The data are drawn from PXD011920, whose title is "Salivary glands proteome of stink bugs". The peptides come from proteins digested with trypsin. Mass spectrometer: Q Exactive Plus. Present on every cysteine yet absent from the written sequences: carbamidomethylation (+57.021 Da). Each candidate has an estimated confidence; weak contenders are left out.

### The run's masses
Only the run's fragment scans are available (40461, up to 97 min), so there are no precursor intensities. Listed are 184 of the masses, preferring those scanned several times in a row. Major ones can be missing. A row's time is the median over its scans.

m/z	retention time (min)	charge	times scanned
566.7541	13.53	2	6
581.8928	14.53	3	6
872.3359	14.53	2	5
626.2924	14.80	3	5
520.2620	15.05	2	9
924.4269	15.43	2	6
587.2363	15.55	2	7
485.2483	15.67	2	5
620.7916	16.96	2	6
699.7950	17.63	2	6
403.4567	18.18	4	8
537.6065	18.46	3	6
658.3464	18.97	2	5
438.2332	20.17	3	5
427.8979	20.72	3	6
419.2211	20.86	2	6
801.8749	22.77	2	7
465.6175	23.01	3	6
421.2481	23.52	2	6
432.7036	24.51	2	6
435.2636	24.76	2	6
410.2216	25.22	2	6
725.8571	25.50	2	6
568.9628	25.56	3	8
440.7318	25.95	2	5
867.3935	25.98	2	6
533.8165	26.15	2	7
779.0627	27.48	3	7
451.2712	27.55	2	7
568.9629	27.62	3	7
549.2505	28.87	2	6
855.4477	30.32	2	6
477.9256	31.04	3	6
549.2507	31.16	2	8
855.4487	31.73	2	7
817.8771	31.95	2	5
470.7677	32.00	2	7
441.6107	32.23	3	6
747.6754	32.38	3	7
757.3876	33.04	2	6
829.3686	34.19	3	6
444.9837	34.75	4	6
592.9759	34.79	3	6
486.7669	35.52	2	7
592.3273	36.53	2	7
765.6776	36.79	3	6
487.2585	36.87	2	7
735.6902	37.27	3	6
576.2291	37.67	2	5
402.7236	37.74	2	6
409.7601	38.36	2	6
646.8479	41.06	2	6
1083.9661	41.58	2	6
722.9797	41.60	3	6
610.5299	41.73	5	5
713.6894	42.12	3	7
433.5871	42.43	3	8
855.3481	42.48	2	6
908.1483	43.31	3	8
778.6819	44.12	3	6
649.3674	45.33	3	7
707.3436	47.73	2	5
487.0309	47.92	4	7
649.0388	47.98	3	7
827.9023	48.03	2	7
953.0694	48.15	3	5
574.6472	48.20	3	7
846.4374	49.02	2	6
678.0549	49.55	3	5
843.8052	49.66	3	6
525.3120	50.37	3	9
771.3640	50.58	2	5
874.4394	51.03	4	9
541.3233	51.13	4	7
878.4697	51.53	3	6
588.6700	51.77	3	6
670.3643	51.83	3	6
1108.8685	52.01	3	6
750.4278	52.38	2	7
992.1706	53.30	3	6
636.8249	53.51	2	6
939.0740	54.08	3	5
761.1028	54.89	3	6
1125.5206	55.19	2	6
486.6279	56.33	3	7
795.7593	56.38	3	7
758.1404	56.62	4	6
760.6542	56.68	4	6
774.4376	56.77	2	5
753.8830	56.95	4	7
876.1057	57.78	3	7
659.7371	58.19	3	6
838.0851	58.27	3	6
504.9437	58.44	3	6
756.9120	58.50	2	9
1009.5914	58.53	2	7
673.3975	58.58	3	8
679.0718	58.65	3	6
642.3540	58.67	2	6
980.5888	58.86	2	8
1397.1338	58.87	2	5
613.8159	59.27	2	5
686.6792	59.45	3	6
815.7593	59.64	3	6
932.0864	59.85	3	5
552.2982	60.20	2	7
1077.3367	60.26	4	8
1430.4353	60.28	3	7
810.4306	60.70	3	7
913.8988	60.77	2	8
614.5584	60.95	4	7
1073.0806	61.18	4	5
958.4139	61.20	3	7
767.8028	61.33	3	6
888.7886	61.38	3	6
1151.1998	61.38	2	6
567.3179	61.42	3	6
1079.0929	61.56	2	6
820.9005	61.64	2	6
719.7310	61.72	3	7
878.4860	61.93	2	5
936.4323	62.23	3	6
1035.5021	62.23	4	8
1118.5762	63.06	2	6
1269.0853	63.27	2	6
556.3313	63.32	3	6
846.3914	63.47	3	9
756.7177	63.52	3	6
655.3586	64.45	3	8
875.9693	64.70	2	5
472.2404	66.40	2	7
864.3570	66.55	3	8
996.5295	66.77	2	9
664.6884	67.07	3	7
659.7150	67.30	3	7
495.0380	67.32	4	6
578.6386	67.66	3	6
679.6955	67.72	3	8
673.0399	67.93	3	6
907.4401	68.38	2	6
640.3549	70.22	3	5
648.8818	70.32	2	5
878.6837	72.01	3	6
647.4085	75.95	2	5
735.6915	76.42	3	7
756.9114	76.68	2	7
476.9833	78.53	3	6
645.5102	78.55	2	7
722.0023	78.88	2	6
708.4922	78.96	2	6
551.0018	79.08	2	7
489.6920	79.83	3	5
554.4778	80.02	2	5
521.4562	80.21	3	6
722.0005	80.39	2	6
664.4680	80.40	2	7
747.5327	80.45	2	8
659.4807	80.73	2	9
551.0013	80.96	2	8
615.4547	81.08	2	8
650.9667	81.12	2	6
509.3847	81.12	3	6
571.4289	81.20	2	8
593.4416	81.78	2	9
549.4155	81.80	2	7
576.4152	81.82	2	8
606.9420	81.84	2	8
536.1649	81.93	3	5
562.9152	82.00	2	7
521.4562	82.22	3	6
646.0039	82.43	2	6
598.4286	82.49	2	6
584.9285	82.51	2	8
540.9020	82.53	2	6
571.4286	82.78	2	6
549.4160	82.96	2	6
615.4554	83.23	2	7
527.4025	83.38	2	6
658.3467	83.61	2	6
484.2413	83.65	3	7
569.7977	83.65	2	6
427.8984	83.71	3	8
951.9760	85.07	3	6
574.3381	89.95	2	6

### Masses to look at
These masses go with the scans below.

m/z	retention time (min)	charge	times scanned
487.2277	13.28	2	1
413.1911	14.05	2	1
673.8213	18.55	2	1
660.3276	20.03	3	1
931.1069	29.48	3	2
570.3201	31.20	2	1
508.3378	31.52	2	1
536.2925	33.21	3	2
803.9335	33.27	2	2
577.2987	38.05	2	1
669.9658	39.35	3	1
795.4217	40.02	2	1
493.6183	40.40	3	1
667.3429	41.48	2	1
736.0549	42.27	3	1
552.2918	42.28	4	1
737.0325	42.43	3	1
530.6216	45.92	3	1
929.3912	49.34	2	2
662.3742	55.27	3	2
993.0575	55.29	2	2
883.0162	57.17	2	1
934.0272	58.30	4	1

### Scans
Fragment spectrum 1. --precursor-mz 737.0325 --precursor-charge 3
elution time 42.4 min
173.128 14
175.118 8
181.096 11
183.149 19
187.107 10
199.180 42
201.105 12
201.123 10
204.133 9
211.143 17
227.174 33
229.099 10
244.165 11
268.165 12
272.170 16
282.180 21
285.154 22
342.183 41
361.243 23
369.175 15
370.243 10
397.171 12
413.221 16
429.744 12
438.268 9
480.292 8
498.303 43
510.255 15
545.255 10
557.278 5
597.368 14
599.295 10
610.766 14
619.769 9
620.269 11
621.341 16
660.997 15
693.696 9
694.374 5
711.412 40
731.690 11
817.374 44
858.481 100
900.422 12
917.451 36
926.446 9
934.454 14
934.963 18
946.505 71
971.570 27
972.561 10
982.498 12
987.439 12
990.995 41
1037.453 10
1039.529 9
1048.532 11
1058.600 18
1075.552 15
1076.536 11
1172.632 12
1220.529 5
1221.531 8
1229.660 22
First choice: MPLATSTDYGNSLFNVHTLK
Probability: 0.90
Interpreted peaks:
internal SL-CO: 173.128
internal PL-CO: 183.149
a2: 201.105
internal SL: 201.123
internal PL: 211.143
b2: 229.099
internal PLA: 282.180
b3: 342.183
y3: 361.243
b4: 413.221
y7²⁺: 429.744
y4-H2O: 480.292
y4: 498.303
y5: 597.368
y6: 711.412
b8: 817.374
y7: 858.481
y17²⁺: 934.454
y17²⁺ iso1: 934.963
y8: 971.570
y18-NH3²⁺: 982.498
y18²⁺: 990.995
b10: 1037.453
y19²⁺: 1039.529
y9: 1058.600
y10: 1172.632
b12-H2O: 1220.529
b12-H2O iso1: 1221.531
y11: 1229.660

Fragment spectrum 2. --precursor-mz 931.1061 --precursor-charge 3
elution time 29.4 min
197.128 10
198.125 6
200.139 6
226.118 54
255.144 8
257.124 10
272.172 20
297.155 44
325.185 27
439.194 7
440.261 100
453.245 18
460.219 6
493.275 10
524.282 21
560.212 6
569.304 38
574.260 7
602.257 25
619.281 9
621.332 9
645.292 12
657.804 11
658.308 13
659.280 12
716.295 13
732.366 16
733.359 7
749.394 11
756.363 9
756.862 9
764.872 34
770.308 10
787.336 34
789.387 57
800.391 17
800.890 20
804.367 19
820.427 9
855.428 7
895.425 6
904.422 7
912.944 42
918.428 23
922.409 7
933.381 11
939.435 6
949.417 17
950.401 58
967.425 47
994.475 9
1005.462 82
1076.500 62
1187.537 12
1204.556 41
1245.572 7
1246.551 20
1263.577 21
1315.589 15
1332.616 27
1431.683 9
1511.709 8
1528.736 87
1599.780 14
First choice: unassigned

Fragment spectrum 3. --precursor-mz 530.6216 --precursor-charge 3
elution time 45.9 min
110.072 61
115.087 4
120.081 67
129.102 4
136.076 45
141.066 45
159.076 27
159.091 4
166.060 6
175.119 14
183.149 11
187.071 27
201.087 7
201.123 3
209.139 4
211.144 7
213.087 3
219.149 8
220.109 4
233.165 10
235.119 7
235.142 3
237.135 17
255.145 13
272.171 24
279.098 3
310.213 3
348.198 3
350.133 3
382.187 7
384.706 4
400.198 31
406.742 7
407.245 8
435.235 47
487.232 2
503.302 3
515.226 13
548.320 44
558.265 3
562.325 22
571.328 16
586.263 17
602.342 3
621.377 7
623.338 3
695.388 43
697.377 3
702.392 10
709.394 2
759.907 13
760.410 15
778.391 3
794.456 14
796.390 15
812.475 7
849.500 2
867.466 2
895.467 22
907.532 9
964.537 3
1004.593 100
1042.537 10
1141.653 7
First choice: ADYVHPLVFLYPR
Probability: 0.99
Interpreted peaks:
imm. H: 110.072
imm. F: 120.081
imm. Y: 136.076
a2: 159.076
y1: 175.119
internal PL-CO: 183.149
b2: 187.071
internal VH-CO: 209.139
internal PL: 211.144
internal HP: 235.119
internal VH: 237.135
y2-NH3: 255.145
y2: 272.171
internal DY: 279.098
internal PLV: 310.213
y5²⁺: 348.198
b3: 350.133
internal YVH: 400.198
y3: 435.235
internal DYVH: 515.226
y4: 548.320
a5: 558.265
y9²⁺: 571.328
b5: 586.263
y5: 695.388
y11²⁺: 702.392
y12²⁺: 759.907
y12²⁺ iso1: 760.410
b7-H2O: 778.391
y6: 794.456
b7: 796.390
a8: 867.466
b8: 895.467
y7: 907.532
y8: 1004.593
b9: 1042.537
y9: 1141.653

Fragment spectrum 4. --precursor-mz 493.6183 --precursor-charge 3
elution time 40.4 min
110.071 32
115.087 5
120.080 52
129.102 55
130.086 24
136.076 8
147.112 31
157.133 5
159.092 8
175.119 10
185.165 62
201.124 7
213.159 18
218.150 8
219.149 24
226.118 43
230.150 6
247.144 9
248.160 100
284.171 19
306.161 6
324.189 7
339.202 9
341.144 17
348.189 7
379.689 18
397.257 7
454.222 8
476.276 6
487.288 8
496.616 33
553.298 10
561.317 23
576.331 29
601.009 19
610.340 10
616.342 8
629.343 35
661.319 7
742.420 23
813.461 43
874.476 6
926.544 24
First choice: IVDPQIAITMLHK
Probability: 0.99
Interpreted peaks:
imm. H: 110.071
y1-H2O: 129.102
y1-NH3: 130.086
y1: 147.112
a2: 185.165
b2: 213.159
internal PQ: 226.118
y2: 284.171
internal PQI: 339.202
internal DPQ: 341.144
y3: 397.257
b5: 553.298
y10²⁺: 576.331
y5: 629.343
y6: 742.420
y7: 813.461
y8: 926.544

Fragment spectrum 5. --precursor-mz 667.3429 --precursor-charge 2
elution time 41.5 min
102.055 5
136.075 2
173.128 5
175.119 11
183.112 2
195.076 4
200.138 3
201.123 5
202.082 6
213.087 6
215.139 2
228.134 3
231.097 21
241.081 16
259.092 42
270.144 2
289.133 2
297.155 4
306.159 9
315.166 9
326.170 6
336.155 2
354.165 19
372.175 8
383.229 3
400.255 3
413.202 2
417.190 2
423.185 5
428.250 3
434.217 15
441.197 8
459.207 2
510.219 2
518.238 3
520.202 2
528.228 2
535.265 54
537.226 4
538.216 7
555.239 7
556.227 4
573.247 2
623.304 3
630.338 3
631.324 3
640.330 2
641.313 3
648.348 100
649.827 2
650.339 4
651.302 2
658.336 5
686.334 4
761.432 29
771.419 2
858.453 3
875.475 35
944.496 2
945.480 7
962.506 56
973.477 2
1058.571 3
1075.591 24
First choice: EELSNILTQMR
Probability: 0.99
Interpreted peaks:
a1: 102.055
internal LS-CO: 173.128
y1: 175.119
internal LS-H2O: 183.112
internal NI-CO: 200.138
internal LS: 201.123
internal SN: 202.082
internal LT: 215.139
internal NI: 228.134
a2: 231.097
b2-H2O: 241.081
b2: 259.092
y2-NH3: 289.133
internal LSN-H2O: 297.155
y2: 306.159
internal LSN: 315.166
b3-H2O: 354.165
b3: 372.175
y3-NH3: 417.190
internal LSNI: 428.250
y3: 434.217
b4-H2O: 441.197
b4: 459.207
y4-NH3: 518.238
y4: 535.265
b5-H2O: 555.239
b5-NH3: 556.227
b5: 573.247
y5-H2O: 630.338
y5-NH3: 631.324
y5: 648.348
precursor-H2O²⁺: 658.336
b6: 686.334
y6: 761.432
y7-NH3: 858.453
y7: 875.475
y8-H2O: 944.496
y8-NH3: 945.480
y8: 962.506
y9-NH3: 1058.571
y9: 1075.591

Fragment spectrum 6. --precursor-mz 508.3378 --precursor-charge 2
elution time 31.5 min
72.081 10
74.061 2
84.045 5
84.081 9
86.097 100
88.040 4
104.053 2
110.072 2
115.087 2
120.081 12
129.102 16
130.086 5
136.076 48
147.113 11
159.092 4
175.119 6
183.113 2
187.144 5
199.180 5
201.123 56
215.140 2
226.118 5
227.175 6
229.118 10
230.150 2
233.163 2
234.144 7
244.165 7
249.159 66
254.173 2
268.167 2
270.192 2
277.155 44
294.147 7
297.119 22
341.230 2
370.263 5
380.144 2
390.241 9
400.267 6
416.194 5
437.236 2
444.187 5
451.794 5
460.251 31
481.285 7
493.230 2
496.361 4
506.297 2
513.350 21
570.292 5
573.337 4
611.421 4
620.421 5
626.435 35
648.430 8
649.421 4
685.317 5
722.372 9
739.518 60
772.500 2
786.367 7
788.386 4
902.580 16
First choice: IYLLIRPK
Probability: 0.50
Other possibilities: IYLIIRPK (0.50)
Interpreted peaks for the leading candidate:
imm. K-NH3: 84.081
imm. L/I: 86.097
y1-H2O: 129.102
y1-NH3: 130.086
imm. Y: 136.076
y1: 147.113
internal LL-CO: 199.180
internal LL: 227.175
y2: 244.165
a2: 249.159
internal IR: 270.192
b2: 277.155
y6²⁺: 370.263
b3: 390.241
y3: 400.267
y7²⁺: 451.794
internal LLIR: 496.361
y4: 513.350
y5: 626.435
y6: 739.518
b6: 772.500
y7: 902.580

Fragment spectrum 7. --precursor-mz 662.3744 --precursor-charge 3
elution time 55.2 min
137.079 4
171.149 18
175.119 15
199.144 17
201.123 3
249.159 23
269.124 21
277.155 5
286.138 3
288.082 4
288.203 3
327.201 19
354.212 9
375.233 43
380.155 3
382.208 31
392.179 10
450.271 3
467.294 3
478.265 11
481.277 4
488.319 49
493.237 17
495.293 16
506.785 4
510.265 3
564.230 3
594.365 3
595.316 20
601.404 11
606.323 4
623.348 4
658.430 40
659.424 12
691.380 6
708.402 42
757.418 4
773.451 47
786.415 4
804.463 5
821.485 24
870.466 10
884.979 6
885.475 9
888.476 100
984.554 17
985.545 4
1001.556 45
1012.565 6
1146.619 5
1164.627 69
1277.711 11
First choice: VVQPGNLIYIDDGLISLR
Probability: 0.99
Interpreted peaks:
a2: 171.149
y1: 175.119
b2: 199.144
internal IS: 201.123
internal IY-CO: 249.159
internal PGN: 269.124
internal IY: 277.155
internal DGL: 286.138
internal DDG: 288.082
y2: 288.203
b3: 327.201
y3: 375.233
internal VQPG: 382.208
internal YID: 392.179
b5: 481.277
y4: 488.319
internal PGNLI: 495.293
b6: 595.316
y5: 601.404
y6: 658.430
b7-NH3: 691.380
b7: 708.402
y7: 773.451
b8-NH3: 804.463
b8: 821.485
y8-H2O: 870.466
y16-H2O²⁺: 884.979
y16-NH3²⁺: 885.475
y8: 888.476
b9: 984.554
y9: 1001.556
y10-H2O: 1146.619
y10: 1164.627
y11: 1277.711

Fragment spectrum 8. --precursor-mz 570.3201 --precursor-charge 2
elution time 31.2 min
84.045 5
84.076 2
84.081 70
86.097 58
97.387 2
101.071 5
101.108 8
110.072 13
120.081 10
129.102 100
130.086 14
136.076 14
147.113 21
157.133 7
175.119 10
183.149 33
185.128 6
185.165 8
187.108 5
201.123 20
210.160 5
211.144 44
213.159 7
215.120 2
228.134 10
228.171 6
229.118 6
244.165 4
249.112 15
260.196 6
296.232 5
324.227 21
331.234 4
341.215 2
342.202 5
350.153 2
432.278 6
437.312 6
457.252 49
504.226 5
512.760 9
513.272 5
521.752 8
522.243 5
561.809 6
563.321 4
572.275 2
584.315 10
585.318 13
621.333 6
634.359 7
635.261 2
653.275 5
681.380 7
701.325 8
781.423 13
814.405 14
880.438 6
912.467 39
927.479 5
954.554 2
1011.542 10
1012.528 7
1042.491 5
First choice: KVMFAMTAIK
Probability: 0.99
Interpreted peaks:
imm. K-NH3: 84.081
imm. L/I: 86.097
a1: 101.108
imm. F: 120.081
y1-H2O: 129.102
y1-NH3: 130.086
y1: 147.113
b2-H2O: 210.160
b2-NH3: 211.144
b2: 228.171
y2: 260.196
y3: 331.234
internal MFA: 350.153
y4: 432.278
precursor-NH3²⁺: 561.809
y5: 563.321
y6: 634.359
y7: 781.423
b8: 880.438
y8: 912.467
y9: 1011.542

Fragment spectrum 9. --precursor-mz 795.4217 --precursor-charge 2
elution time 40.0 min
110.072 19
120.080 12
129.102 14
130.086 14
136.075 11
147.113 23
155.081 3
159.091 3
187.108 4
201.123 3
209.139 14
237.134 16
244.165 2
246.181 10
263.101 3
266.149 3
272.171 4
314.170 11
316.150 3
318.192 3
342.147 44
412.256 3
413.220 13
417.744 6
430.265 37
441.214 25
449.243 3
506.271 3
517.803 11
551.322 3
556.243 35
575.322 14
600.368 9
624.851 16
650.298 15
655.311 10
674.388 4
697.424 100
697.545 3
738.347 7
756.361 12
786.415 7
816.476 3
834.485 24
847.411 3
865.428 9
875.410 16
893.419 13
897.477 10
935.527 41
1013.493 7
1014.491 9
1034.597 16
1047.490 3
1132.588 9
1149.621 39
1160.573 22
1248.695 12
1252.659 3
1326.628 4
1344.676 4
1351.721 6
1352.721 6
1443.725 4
First choice: [Gln->pyro-Glu]-QMVVDVTHPGLPSVK
Probability: 0.99
Interpreted peaks:
imm. H: 110.072
y1-H2O: 129.102
y1-NH3: 130.086
y1: 147.113
internal PG: 155.081
internal SV: 187.108
internal VT: 201.123
y2: 246.181
internal VVD: 314.170
internal DVT: 316.150
b3: 342.147
y4-H2O: 412.256
a4: 413.220
y8²⁺: 417.744
y4: 430.265
b4: 441.214
y10²⁺: 517.803
internal PGLPSV: 551.322
b5: 556.243
y11²⁺: 575.322
y6: 600.368
y12²⁺: 624.851
b6: 655.311
y13²⁺: 674.388
y7: 697.424
b7-H2O: 738.347
b7: 756.361
precursor-H2O²⁺: 786.415
y8-H2O: 816.476
y8: 834.485
a8: 865.428
b8-H2O: 875.410
b8: 893.419
y9: 935.527
y10: 1034.597
b10: 1047.490
y11-NH3: 1132.588
y11: 1149.621
b11: 1160.573
y12: 1248.695
b14: 1443.725

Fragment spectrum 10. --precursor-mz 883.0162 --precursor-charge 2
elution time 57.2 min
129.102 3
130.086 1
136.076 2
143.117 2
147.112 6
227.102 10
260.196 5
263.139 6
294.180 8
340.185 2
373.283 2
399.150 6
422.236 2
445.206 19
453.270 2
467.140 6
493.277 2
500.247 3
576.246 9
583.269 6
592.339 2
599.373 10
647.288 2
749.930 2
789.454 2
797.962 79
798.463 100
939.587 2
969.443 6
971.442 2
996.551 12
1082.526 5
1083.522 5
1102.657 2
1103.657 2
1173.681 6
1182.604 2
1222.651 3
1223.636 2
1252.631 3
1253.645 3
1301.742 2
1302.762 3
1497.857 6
First choice: GLPPVQAYLNIPEIIK
Probability: 0.99
Interpreted peaks:
y1-H2O: 129.102
y1-NH3: 130.086
imm. Y: 136.076
a2: 143.117
y1: 147.112
y2: 260.196
internal PPV: 294.180
internal IPE: 340.185
y3: 373.283
internal PPVQ: 422.236
internal IPEI: 453.270
internal PPVQA: 493.277
b6: 592.339
y5: 599.373
y14-NH3²⁺: 789.454
y14²⁺: 797.962
y14²⁺ iso1: 798.463
y8: 939.587
y9: 1102.657
y9 iso1: 1103.657
y10: 1173.681
y11: 1301.742
y13: 1497.857

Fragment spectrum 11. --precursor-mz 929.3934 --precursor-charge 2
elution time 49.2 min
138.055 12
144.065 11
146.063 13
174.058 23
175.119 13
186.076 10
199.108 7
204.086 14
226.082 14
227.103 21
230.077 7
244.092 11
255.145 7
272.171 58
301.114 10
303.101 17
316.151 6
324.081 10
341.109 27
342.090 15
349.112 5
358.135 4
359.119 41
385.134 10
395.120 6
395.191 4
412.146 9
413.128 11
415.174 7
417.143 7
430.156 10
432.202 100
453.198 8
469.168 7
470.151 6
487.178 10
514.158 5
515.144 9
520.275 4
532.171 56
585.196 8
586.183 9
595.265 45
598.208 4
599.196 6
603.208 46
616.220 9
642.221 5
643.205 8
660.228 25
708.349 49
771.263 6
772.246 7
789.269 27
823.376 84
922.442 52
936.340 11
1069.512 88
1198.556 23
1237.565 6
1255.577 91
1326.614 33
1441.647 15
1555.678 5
First choice: [Acetyl]-MENDAGEFVDLYCPR
Probability: 0.99
Interpreted peaks:
a1: 146.063
b1: 174.058
y1: 175.119
internal EN-H2O: 226.082
internal ND: 230.077
internal EN: 244.092
y2-NH3: 255.145
y2: 272.171
internal NDA: 301.114
b2: 303.101
internal END-H2O: 341.109
internal NDAG: 358.135
internal END: 359.119
y3-NH3: 415.174
b3: 417.143
internal ENDA: 430.156
y3: 432.202
b4-H2O: 514.158
b4-NH3: 515.144
b4: 532.171
b5-H2O: 585.196
b5-NH3: 586.183
y4: 595.265
b5: 603.208
b6-H2O: 642.221
b6-NH3: 643.205
b6: 660.228
y5: 708.349
b7-H2O: 771.263
b7-NH3: 772.246
b7: 789.269
y6: 823.376
y7: 922.442
b8: 936.340
y8: 1069.512
y9: 1198.556
y10-H2O: 1237.565
y10: 1255.577
y11: 1326.614
y12: 1441.647
y13: 1555.678

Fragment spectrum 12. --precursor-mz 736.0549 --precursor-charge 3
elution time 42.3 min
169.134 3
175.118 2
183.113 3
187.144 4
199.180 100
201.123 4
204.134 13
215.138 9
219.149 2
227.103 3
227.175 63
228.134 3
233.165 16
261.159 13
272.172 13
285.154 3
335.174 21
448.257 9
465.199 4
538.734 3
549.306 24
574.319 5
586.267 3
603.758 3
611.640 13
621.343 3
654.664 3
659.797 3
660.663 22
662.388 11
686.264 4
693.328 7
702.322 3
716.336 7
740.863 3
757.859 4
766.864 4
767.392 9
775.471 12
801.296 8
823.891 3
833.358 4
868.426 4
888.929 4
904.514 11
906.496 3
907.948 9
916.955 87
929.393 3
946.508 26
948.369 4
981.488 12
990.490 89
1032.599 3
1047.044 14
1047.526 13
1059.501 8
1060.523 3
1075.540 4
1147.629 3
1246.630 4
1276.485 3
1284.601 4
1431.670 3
First choice: IIFPSDRDDDKELITIMGK
Probability: 0.99
Interpreted peaks:
internal IT-CO: 187.144
a2: 199.180
y2: 204.134
internal IT: 215.138
b2: 227.175
internal IF-CO: 233.165
internal IF: 261.159
y3: 335.174
y4: 448.257
y5: 549.306
y10²⁺: 574.319
y16³⁺: 611.640
y17³⁺: 660.663
y6: 662.388
b12²⁺: 716.336
y13²⁺: 767.392
y7: 775.471
y15²⁺: 868.426
y8: 904.514
y16-H2O²⁺: 907.948
y16²⁺: 916.955
y17-H2O²⁺: 981.488
y17²⁺: 990.490
y9: 1032.599
y18²⁺: 1047.044
b9: 1059.501
y10: 1147.629
b11-H2O: 1284.601
b12: 1431.670

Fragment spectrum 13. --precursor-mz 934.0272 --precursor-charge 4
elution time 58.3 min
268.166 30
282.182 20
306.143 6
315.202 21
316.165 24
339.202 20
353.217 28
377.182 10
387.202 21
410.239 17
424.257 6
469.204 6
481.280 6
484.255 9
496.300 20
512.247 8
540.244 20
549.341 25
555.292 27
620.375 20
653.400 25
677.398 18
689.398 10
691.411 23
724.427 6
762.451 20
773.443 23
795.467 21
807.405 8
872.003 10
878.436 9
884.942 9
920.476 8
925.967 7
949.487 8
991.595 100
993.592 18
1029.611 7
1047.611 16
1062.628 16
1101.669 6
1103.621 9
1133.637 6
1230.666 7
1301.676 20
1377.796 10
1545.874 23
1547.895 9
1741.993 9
First choice: unassigned

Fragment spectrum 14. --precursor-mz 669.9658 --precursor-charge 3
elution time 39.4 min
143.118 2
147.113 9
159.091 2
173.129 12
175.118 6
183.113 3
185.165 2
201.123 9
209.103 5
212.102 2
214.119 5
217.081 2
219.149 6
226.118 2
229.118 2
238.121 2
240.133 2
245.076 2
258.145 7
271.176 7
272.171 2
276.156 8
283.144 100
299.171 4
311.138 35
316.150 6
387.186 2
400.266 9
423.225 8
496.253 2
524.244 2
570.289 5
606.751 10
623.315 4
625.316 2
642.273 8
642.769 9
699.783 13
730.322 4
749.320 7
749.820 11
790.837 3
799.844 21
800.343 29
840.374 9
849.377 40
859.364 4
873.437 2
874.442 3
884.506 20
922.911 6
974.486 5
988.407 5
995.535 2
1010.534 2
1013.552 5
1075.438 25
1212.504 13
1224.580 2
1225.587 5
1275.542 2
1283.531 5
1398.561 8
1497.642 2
First choice: YFVTVDAHSEECFFEK
Probability: 0.99
Interpreted peaks:
y1: 147.113
internal VT-CO: 173.129
internal VT-H2O: 183.113
internal VT: 201.123
internal AH: 209.103
internal SE: 217.081
y2-H2O: 258.145
y2: 276.156
a2: 283.144
b2: 311.138
internal TVD: 316.150
internal TVDA: 387.186
y3: 423.225
y4: 570.289
y9²⁺: 606.751
y10²⁺: 642.273
y10²⁺ iso1: 642.769
y11²⁺: 699.783
y5: 730.322
y12²⁺: 749.320
y12²⁺ iso1: 749.820
y13-H2O²⁺: 790.837
y13²⁺: 799.844
y13²⁺ iso1: 800.343
y14-H2O²⁺: 840.374
y14²⁺: 849.377
y6: 859.364
y15²⁺: 922.911
y7: 988.407
y8: 1075.438
y9: 1212.504
y10: 1283.531
y11: 1398.561
y12: 1497.642

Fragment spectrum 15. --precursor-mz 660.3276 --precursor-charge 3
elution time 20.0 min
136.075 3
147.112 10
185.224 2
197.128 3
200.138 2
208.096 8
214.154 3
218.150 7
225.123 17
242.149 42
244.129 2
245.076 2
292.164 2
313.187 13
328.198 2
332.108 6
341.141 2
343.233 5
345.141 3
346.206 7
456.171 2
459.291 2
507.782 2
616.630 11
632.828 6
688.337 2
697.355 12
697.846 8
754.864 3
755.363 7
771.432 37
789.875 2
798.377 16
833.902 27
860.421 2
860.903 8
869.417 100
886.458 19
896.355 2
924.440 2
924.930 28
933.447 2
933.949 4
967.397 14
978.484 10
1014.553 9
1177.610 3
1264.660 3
First choice: LQAASDESYKDPTNLQAK
Probability: 0.99
Interpreted peaks:
imm. Y: 136.075
y1: 147.112
y2-H2O: 200.138
a2: 214.154
y2: 218.150
b2-NH3: 225.123
b2: 242.149
internal KD: 244.129
internal DE: 245.076
internal YK: 292.164
b3: 313.187
y3-H2O: 328.198
internal SDE: 332.108
internal AASD: 345.141
y3: 346.206
y4: 459.291
y9²⁺: 507.782
y11²⁺: 632.828
y12-H2O²⁺: 688.337
y12²⁺: 697.355
y13²⁺: 754.864
y7: 771.432
y14-NH3²⁺: 789.875
y14²⁺: 798.377
y15²⁺: 833.902
y16-H2O²⁺: 860.421
y16-NH3²⁺: 860.903
y16²⁺: 869.417
y8: 886.458
y17-H2O²⁺: 924.440
y17-NH3²⁺: 924.930
y17²⁺: 933.447
y17²⁺ iso1: 933.949
y9: 1014.553
y10: 1177.610
y11: 1264.660

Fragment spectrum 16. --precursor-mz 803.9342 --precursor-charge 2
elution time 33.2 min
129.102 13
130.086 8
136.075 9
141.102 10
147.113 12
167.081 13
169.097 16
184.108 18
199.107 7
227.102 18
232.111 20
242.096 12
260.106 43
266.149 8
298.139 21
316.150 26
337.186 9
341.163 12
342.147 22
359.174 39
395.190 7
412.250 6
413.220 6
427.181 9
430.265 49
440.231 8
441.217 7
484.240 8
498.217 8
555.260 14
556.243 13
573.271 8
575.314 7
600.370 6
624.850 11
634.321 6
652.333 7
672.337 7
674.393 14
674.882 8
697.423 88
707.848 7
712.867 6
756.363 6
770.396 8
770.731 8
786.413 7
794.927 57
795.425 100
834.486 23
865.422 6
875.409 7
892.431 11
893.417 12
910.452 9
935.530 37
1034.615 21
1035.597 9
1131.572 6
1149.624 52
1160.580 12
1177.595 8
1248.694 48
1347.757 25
Compared with scan 9, the neutral mass is about 17.03 Da heavier. The peaks in common include scan 9's y6, y7, y8, y9, y11, y11²⁺, y12 and y12²⁺. Moved by the same mass: that scan's b3 to 359.174, b5 to 573.271, b6 to 672.337, b8 to 910.452, b11 to 1177.595.
First choice: QMVVDVTHPGLPSVK
Probability: 0.99
Interpreted peaks:
y1-H2O: 129.102
y1-NH3: 130.086
y1: 147.113
a2: 232.111
b2-H2O: 242.096
b2: 260.106
internal DVT-H2O: 298.139
internal DVT: 316.150
b3-H2O: 341.163
b3-NH3: 342.147
b3: 359.174
y4-H2O: 412.250
y4: 430.265
b4-H2O: 440.231
b4-NH3: 441.217
b5-H2O: 555.260
b5-NH3: 556.243
b5: 573.271
y11²⁺: 575.314
y6: 600.370
y12²⁺: 624.850
b6: 672.337
y7: 697.423
b7-NH3: 756.363
precursor-H2O²⁺: 794.927
precursor-NH3²⁺: 795.425
y8: 834.486
b8-H2O: 892.431
b8-NH3: 893.417
b8: 910.452
y9: 935.530
y11: 1149.624
b11-NH3: 1160.580
b11: 1177.595
y12: 1248.694
y13: 1347.757

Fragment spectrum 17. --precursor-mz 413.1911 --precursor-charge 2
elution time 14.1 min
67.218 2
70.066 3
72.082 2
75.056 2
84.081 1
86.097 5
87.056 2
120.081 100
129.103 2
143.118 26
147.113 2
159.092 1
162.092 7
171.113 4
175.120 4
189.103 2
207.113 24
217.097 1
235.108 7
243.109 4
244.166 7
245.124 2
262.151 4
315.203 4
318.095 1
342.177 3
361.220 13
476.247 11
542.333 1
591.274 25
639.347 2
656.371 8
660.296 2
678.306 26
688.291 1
First choice: FSDDVSR
Probability: 0.99
Interpreted peaks:
imm. V: 72.082
imm. F: 120.081
y1: 175.120
a2: 207.113
b2-H2O: 217.097
b2: 235.108
y2-NH3: 245.124
y2: 262.151
internal SDD: 318.095
y3: 361.220
y4: 476.247
y5: 591.274
y6-H2O: 660.296
y6: 678.306

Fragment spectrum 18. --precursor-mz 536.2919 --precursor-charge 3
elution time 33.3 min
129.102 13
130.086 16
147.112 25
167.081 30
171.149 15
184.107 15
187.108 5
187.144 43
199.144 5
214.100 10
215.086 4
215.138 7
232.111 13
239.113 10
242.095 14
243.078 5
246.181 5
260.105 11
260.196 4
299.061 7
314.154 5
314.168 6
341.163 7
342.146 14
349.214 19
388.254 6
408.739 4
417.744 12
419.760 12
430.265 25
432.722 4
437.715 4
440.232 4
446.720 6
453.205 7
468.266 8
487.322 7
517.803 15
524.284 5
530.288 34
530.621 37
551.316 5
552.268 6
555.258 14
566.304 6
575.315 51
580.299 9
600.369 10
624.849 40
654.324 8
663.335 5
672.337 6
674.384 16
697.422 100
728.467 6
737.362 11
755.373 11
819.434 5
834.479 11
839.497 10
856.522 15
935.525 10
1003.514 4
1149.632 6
The same neutral mass as scan 16, at another charge and at about the same time. Shared peaks include that scan's y4, y6, y7, y8, y9, y11, y11²⁺ and y12²⁺.
First choice: QMVVDVTHPGLPSVK
Probability: 0.99
Interpreted peaks:
y1-H2O: 129.102
y1-NH3: 130.086
y1: 147.112
internal VV-CO: 171.149
internal SV: 187.108
internal VV: 199.144
a2: 232.111
internal TH: 239.113
b2-H2O: 242.095
b2-NH3: 243.078
y2: 246.181
b2: 260.105
internal VVD: 314.168
b3-H2O: 341.163
b3-NH3: 342.146
y7²⁺: 349.214
y8-H2O²⁺: 408.739
y8²⁺: 417.744
y4: 430.265
b4-H2O: 440.232
b8-H2O²⁺: 446.720
internal DVTH: 453.205
y9²⁺: 468.266
y10²⁺: 517.803
precursor-H2O³⁺: 530.288
precursor-H2O³⁺ iso1: 530.621
internal PGLPSV: 551.316
b5-H2O: 555.258
y11-H2O²⁺: 566.304
y11²⁺: 575.315
b11-H2O²⁺: 580.299
y6: 600.369
y12²⁺: 624.849
b6-H2O: 654.324
b6: 672.337
y13²⁺: 674.384
y7: 697.422
b7-H2O: 755.373
y8: 834.479
y9: 935.525
y11: 1149.632

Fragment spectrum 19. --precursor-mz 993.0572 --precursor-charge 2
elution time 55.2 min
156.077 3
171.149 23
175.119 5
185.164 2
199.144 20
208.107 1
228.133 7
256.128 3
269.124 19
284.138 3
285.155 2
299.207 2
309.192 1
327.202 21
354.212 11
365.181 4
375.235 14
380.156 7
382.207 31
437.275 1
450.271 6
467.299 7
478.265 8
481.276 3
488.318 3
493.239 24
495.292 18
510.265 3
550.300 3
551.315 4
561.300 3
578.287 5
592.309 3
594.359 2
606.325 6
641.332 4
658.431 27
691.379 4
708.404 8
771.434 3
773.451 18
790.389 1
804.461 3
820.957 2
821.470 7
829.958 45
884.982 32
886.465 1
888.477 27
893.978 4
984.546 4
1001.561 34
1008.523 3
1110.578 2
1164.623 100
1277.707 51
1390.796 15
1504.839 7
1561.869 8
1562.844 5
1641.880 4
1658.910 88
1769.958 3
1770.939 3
Same neutral mass as scan 7, in a different charge state and at about the same time. Recurring here: that scan's y1, y3, y4, y7, y8, y9, y10 and y11.
First choice: VVQPGNLIYIDDGLISLR
Probability: 0.99
Interpreted peaks:
a2: 171.149
y1: 175.119
b2: 199.144
internal VQ: 228.133
internal PGN: 269.124
internal GNL: 285.155
a3: 299.207
b3-H2O: 309.192
b3: 327.202
y3: 375.235
internal VQPG: 382.207
b5: 481.276
y4: 488.318
internal PGNLI: 495.292
b6-NH3: 578.287
b7-NH3: 691.379
b7: 708.404
y7: 773.451
b8-NH3: 804.461
y15-H2O²⁺: 820.957
y15²⁺: 829.958
y16-H2O²⁺: 884.982
y8: 888.477
b9: 984.546
y9: 1001.561
y10: 1164.623
y11: 1277.707
y12: 1390.796
y13: 1504.839
y14: 1561.869
y15-NH3: 1641.880
y15: 1658.910

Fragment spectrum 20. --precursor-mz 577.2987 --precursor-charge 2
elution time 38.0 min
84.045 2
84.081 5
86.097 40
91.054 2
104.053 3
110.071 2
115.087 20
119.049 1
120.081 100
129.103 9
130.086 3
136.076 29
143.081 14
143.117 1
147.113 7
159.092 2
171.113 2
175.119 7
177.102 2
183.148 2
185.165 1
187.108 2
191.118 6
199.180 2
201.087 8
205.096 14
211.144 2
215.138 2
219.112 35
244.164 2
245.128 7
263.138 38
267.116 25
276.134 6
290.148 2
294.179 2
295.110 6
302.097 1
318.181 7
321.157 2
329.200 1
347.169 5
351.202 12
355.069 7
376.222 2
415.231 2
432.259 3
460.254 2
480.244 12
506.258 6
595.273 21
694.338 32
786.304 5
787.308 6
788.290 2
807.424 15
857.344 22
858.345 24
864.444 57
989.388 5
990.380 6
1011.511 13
First choice: AAFGLVDEGFK
Probability: 0.99
Interpreted peaks:
imm. E-H2O: 84.045
imm. K-NH3: 84.081
imm. L/I: 86.097
a2: 115.087
imm. F: 120.081
y1-H2O: 129.103
y1-NH3: 130.086
b2: 143.081
internal GL-CO: 143.117
y1: 147.113
internal GL: 171.113
internal FG-CO: 177.102
internal AF-CO: 191.118
internal FG: 205.096
internal AF: 219.112
internal AFG: 276.134
b3: 290.148
y2: 294.179
internal DEG: 302.097
internal FGL: 318.181
b4: 347.169
y3: 351.202
a5: 432.259
b5: 460.254
y4: 480.244
y9²⁺: 506.258
y5: 595.273
y6: 694.338
y7: 807.424
y8: 864.444
y9: 1011.511

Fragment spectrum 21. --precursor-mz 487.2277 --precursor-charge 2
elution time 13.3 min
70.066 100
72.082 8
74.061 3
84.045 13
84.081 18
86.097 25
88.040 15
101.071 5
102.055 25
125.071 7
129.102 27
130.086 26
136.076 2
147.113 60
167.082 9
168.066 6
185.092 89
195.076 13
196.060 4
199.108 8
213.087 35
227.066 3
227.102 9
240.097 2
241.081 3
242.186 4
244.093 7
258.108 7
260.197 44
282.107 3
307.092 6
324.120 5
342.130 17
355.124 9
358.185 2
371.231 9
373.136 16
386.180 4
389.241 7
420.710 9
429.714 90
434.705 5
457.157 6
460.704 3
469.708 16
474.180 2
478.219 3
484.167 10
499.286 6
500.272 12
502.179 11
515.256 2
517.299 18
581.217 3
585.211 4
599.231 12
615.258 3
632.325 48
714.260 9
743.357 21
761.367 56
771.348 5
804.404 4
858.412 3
First choice: DPEDQEIK
Probability: 0.99
Interpreted peaks:
imm. P: 70.066
imm. E-H2O: 84.045
imm. K-NH3: 84.081
imm. L/I: 86.097
a1: 88.040
imm. Q: 101.071
imm. E: 102.055
y1-H2O: 129.102
y1-NH3: 130.086
y1: 147.113
a2: 185.092
b2-H2O: 195.076
internal PE-CO: 199.108
b2: 213.087
internal PE: 227.102
internal QE-H2O: 240.097
y2-H2O: 242.186
internal DQ: 244.093
internal QE: 258.108
y2: 260.197
b3-H2O: 324.120
b3: 342.130
internal EDQ-H2O: 355.124
y3-H2O: 371.231
internal EDQ: 373.136
y3: 389.241
y7-H2O²⁺: 420.710
y7²⁺: 429.714
b4: 457.157
precursor-H2O²⁺: 478.219
y4-H2O: 499.286
y4-NH3: 500.272
internal EDQE: 502.179
y4: 517.299
b5: 585.211
internal PEDQE: 599.231
y5: 632.325
b6: 714.260
y6-H2O: 743.357
y6: 761.367

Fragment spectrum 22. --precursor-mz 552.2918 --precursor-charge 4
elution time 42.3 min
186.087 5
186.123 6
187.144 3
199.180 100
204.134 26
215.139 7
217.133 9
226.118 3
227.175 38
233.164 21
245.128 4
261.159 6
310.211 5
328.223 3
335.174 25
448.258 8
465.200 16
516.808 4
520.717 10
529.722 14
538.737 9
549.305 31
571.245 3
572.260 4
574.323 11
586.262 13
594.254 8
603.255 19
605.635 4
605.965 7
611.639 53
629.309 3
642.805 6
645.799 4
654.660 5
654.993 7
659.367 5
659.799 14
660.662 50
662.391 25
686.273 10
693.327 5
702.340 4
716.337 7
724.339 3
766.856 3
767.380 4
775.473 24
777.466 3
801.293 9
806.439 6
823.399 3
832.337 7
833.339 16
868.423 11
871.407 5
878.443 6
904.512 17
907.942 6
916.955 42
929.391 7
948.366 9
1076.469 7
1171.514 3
The same neutral mass as scan 12, in a different charge state and at about the same time. Recurring here: that scan's y6, y7, y8, y10²⁺, y15²⁺, y16²⁺, y16³⁺ and y17³⁺.
First choice: IIFPSDRDDDKELITIMGK
Probability: 0.99
Interpreted peaks:
y2-H2O: 186.123
internal IT-CO: 187.144
a2: 199.180
y2: 204.134
internal IT: 215.139
internal FP-CO: 217.133
b2: 227.175
internal IF-CO: 233.164
internal FP: 245.128
internal IF: 261.159
internal LIT-H2O: 310.211
internal LIT: 328.223
y3: 335.174
y4: 448.258
y9²⁺: 516.808
y5: 549.305
internal PSDRD: 571.245
y10²⁺: 574.323
y16³⁺: 611.639
y17³⁺: 660.662
y6: 662.391
internal PSDRDD: 686.273
b12²⁺: 716.337
y7: 775.473
y15²⁺: 868.423
y8: 904.512
y16-H2O²⁺: 907.942
y16²⁺: 916.955

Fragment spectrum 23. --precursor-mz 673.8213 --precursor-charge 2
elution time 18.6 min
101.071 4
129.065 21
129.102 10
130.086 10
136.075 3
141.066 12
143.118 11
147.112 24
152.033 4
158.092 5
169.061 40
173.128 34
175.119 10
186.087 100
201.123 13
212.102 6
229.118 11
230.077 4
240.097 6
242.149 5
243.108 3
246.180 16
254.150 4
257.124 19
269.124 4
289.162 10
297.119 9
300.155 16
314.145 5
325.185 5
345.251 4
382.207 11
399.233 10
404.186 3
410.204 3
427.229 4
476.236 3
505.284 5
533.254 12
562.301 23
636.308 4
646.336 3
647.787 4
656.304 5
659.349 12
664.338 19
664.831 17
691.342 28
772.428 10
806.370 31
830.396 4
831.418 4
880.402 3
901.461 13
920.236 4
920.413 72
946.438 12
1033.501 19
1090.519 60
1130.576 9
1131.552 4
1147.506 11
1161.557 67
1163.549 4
First choice: GQAGLNDEGCVVK
Probability: 0.99
Interpreted peaks:
imm. Q: 101.071
internal AG: 129.065
y1-H2O: 129.102
y1-NH3: 130.086
y1: 147.112
a2: 158.092
b2-NH3: 169.061
b2: 186.087
internal ND: 230.077
b3-NH3: 240.097
internal AGL: 242.149
y2: 246.180
b3: 257.124
b4-NH3: 297.119
b4: 314.145
y3: 345.251
a5: 399.233
b5-NH3: 410.204
b5: 427.229
y4: 505.284
y5: 562.301
y12-H2O²⁺: 636.308
b7: 656.304
y6: 691.342
y7: 806.370
y8: 920.413
y9: 1033.501
y10: 1090.519
y11: 1161.557

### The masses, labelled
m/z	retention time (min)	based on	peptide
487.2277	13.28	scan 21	DPEDQEIK
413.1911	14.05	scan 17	FSDDVSR
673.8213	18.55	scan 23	GQAGLNDEGCVVK
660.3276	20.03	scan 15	LQAASDESYKDPTNLQAK
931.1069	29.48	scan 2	unlabelled
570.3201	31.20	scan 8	KVMFAMTAIK
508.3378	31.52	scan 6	IYLLIRPK (I or L uncertain)
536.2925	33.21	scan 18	QMVVDVTHPGLPSVK
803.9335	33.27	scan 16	QMVVDVTHPGLPSVK
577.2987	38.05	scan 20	AAFGLVDEGFK
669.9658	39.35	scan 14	YFVTVDAHSEECFFEK
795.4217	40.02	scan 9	[Gln->pyro-Glu]-QMVVDVTHPGLPSVK
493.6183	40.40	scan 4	IVDPQIAITMLHK
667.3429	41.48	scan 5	EELSNILTQMR
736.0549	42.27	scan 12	IIFPSDRDDDKELITIMGK
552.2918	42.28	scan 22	IIFPSDRDDDKELITIMGK
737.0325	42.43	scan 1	MPLATSTDYGNSLFNVHTLK
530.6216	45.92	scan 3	ADYVHPLVFLYPR
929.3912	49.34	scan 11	[Acetyl]-MENDAGEFVDLYCPR
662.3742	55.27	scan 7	VVQPGNLIYIDDGLISLR
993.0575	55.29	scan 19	VVQPGNLIYIDDGLISLR
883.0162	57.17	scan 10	GLPPVQAYLNIPEIIK
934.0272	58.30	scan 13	unlabelled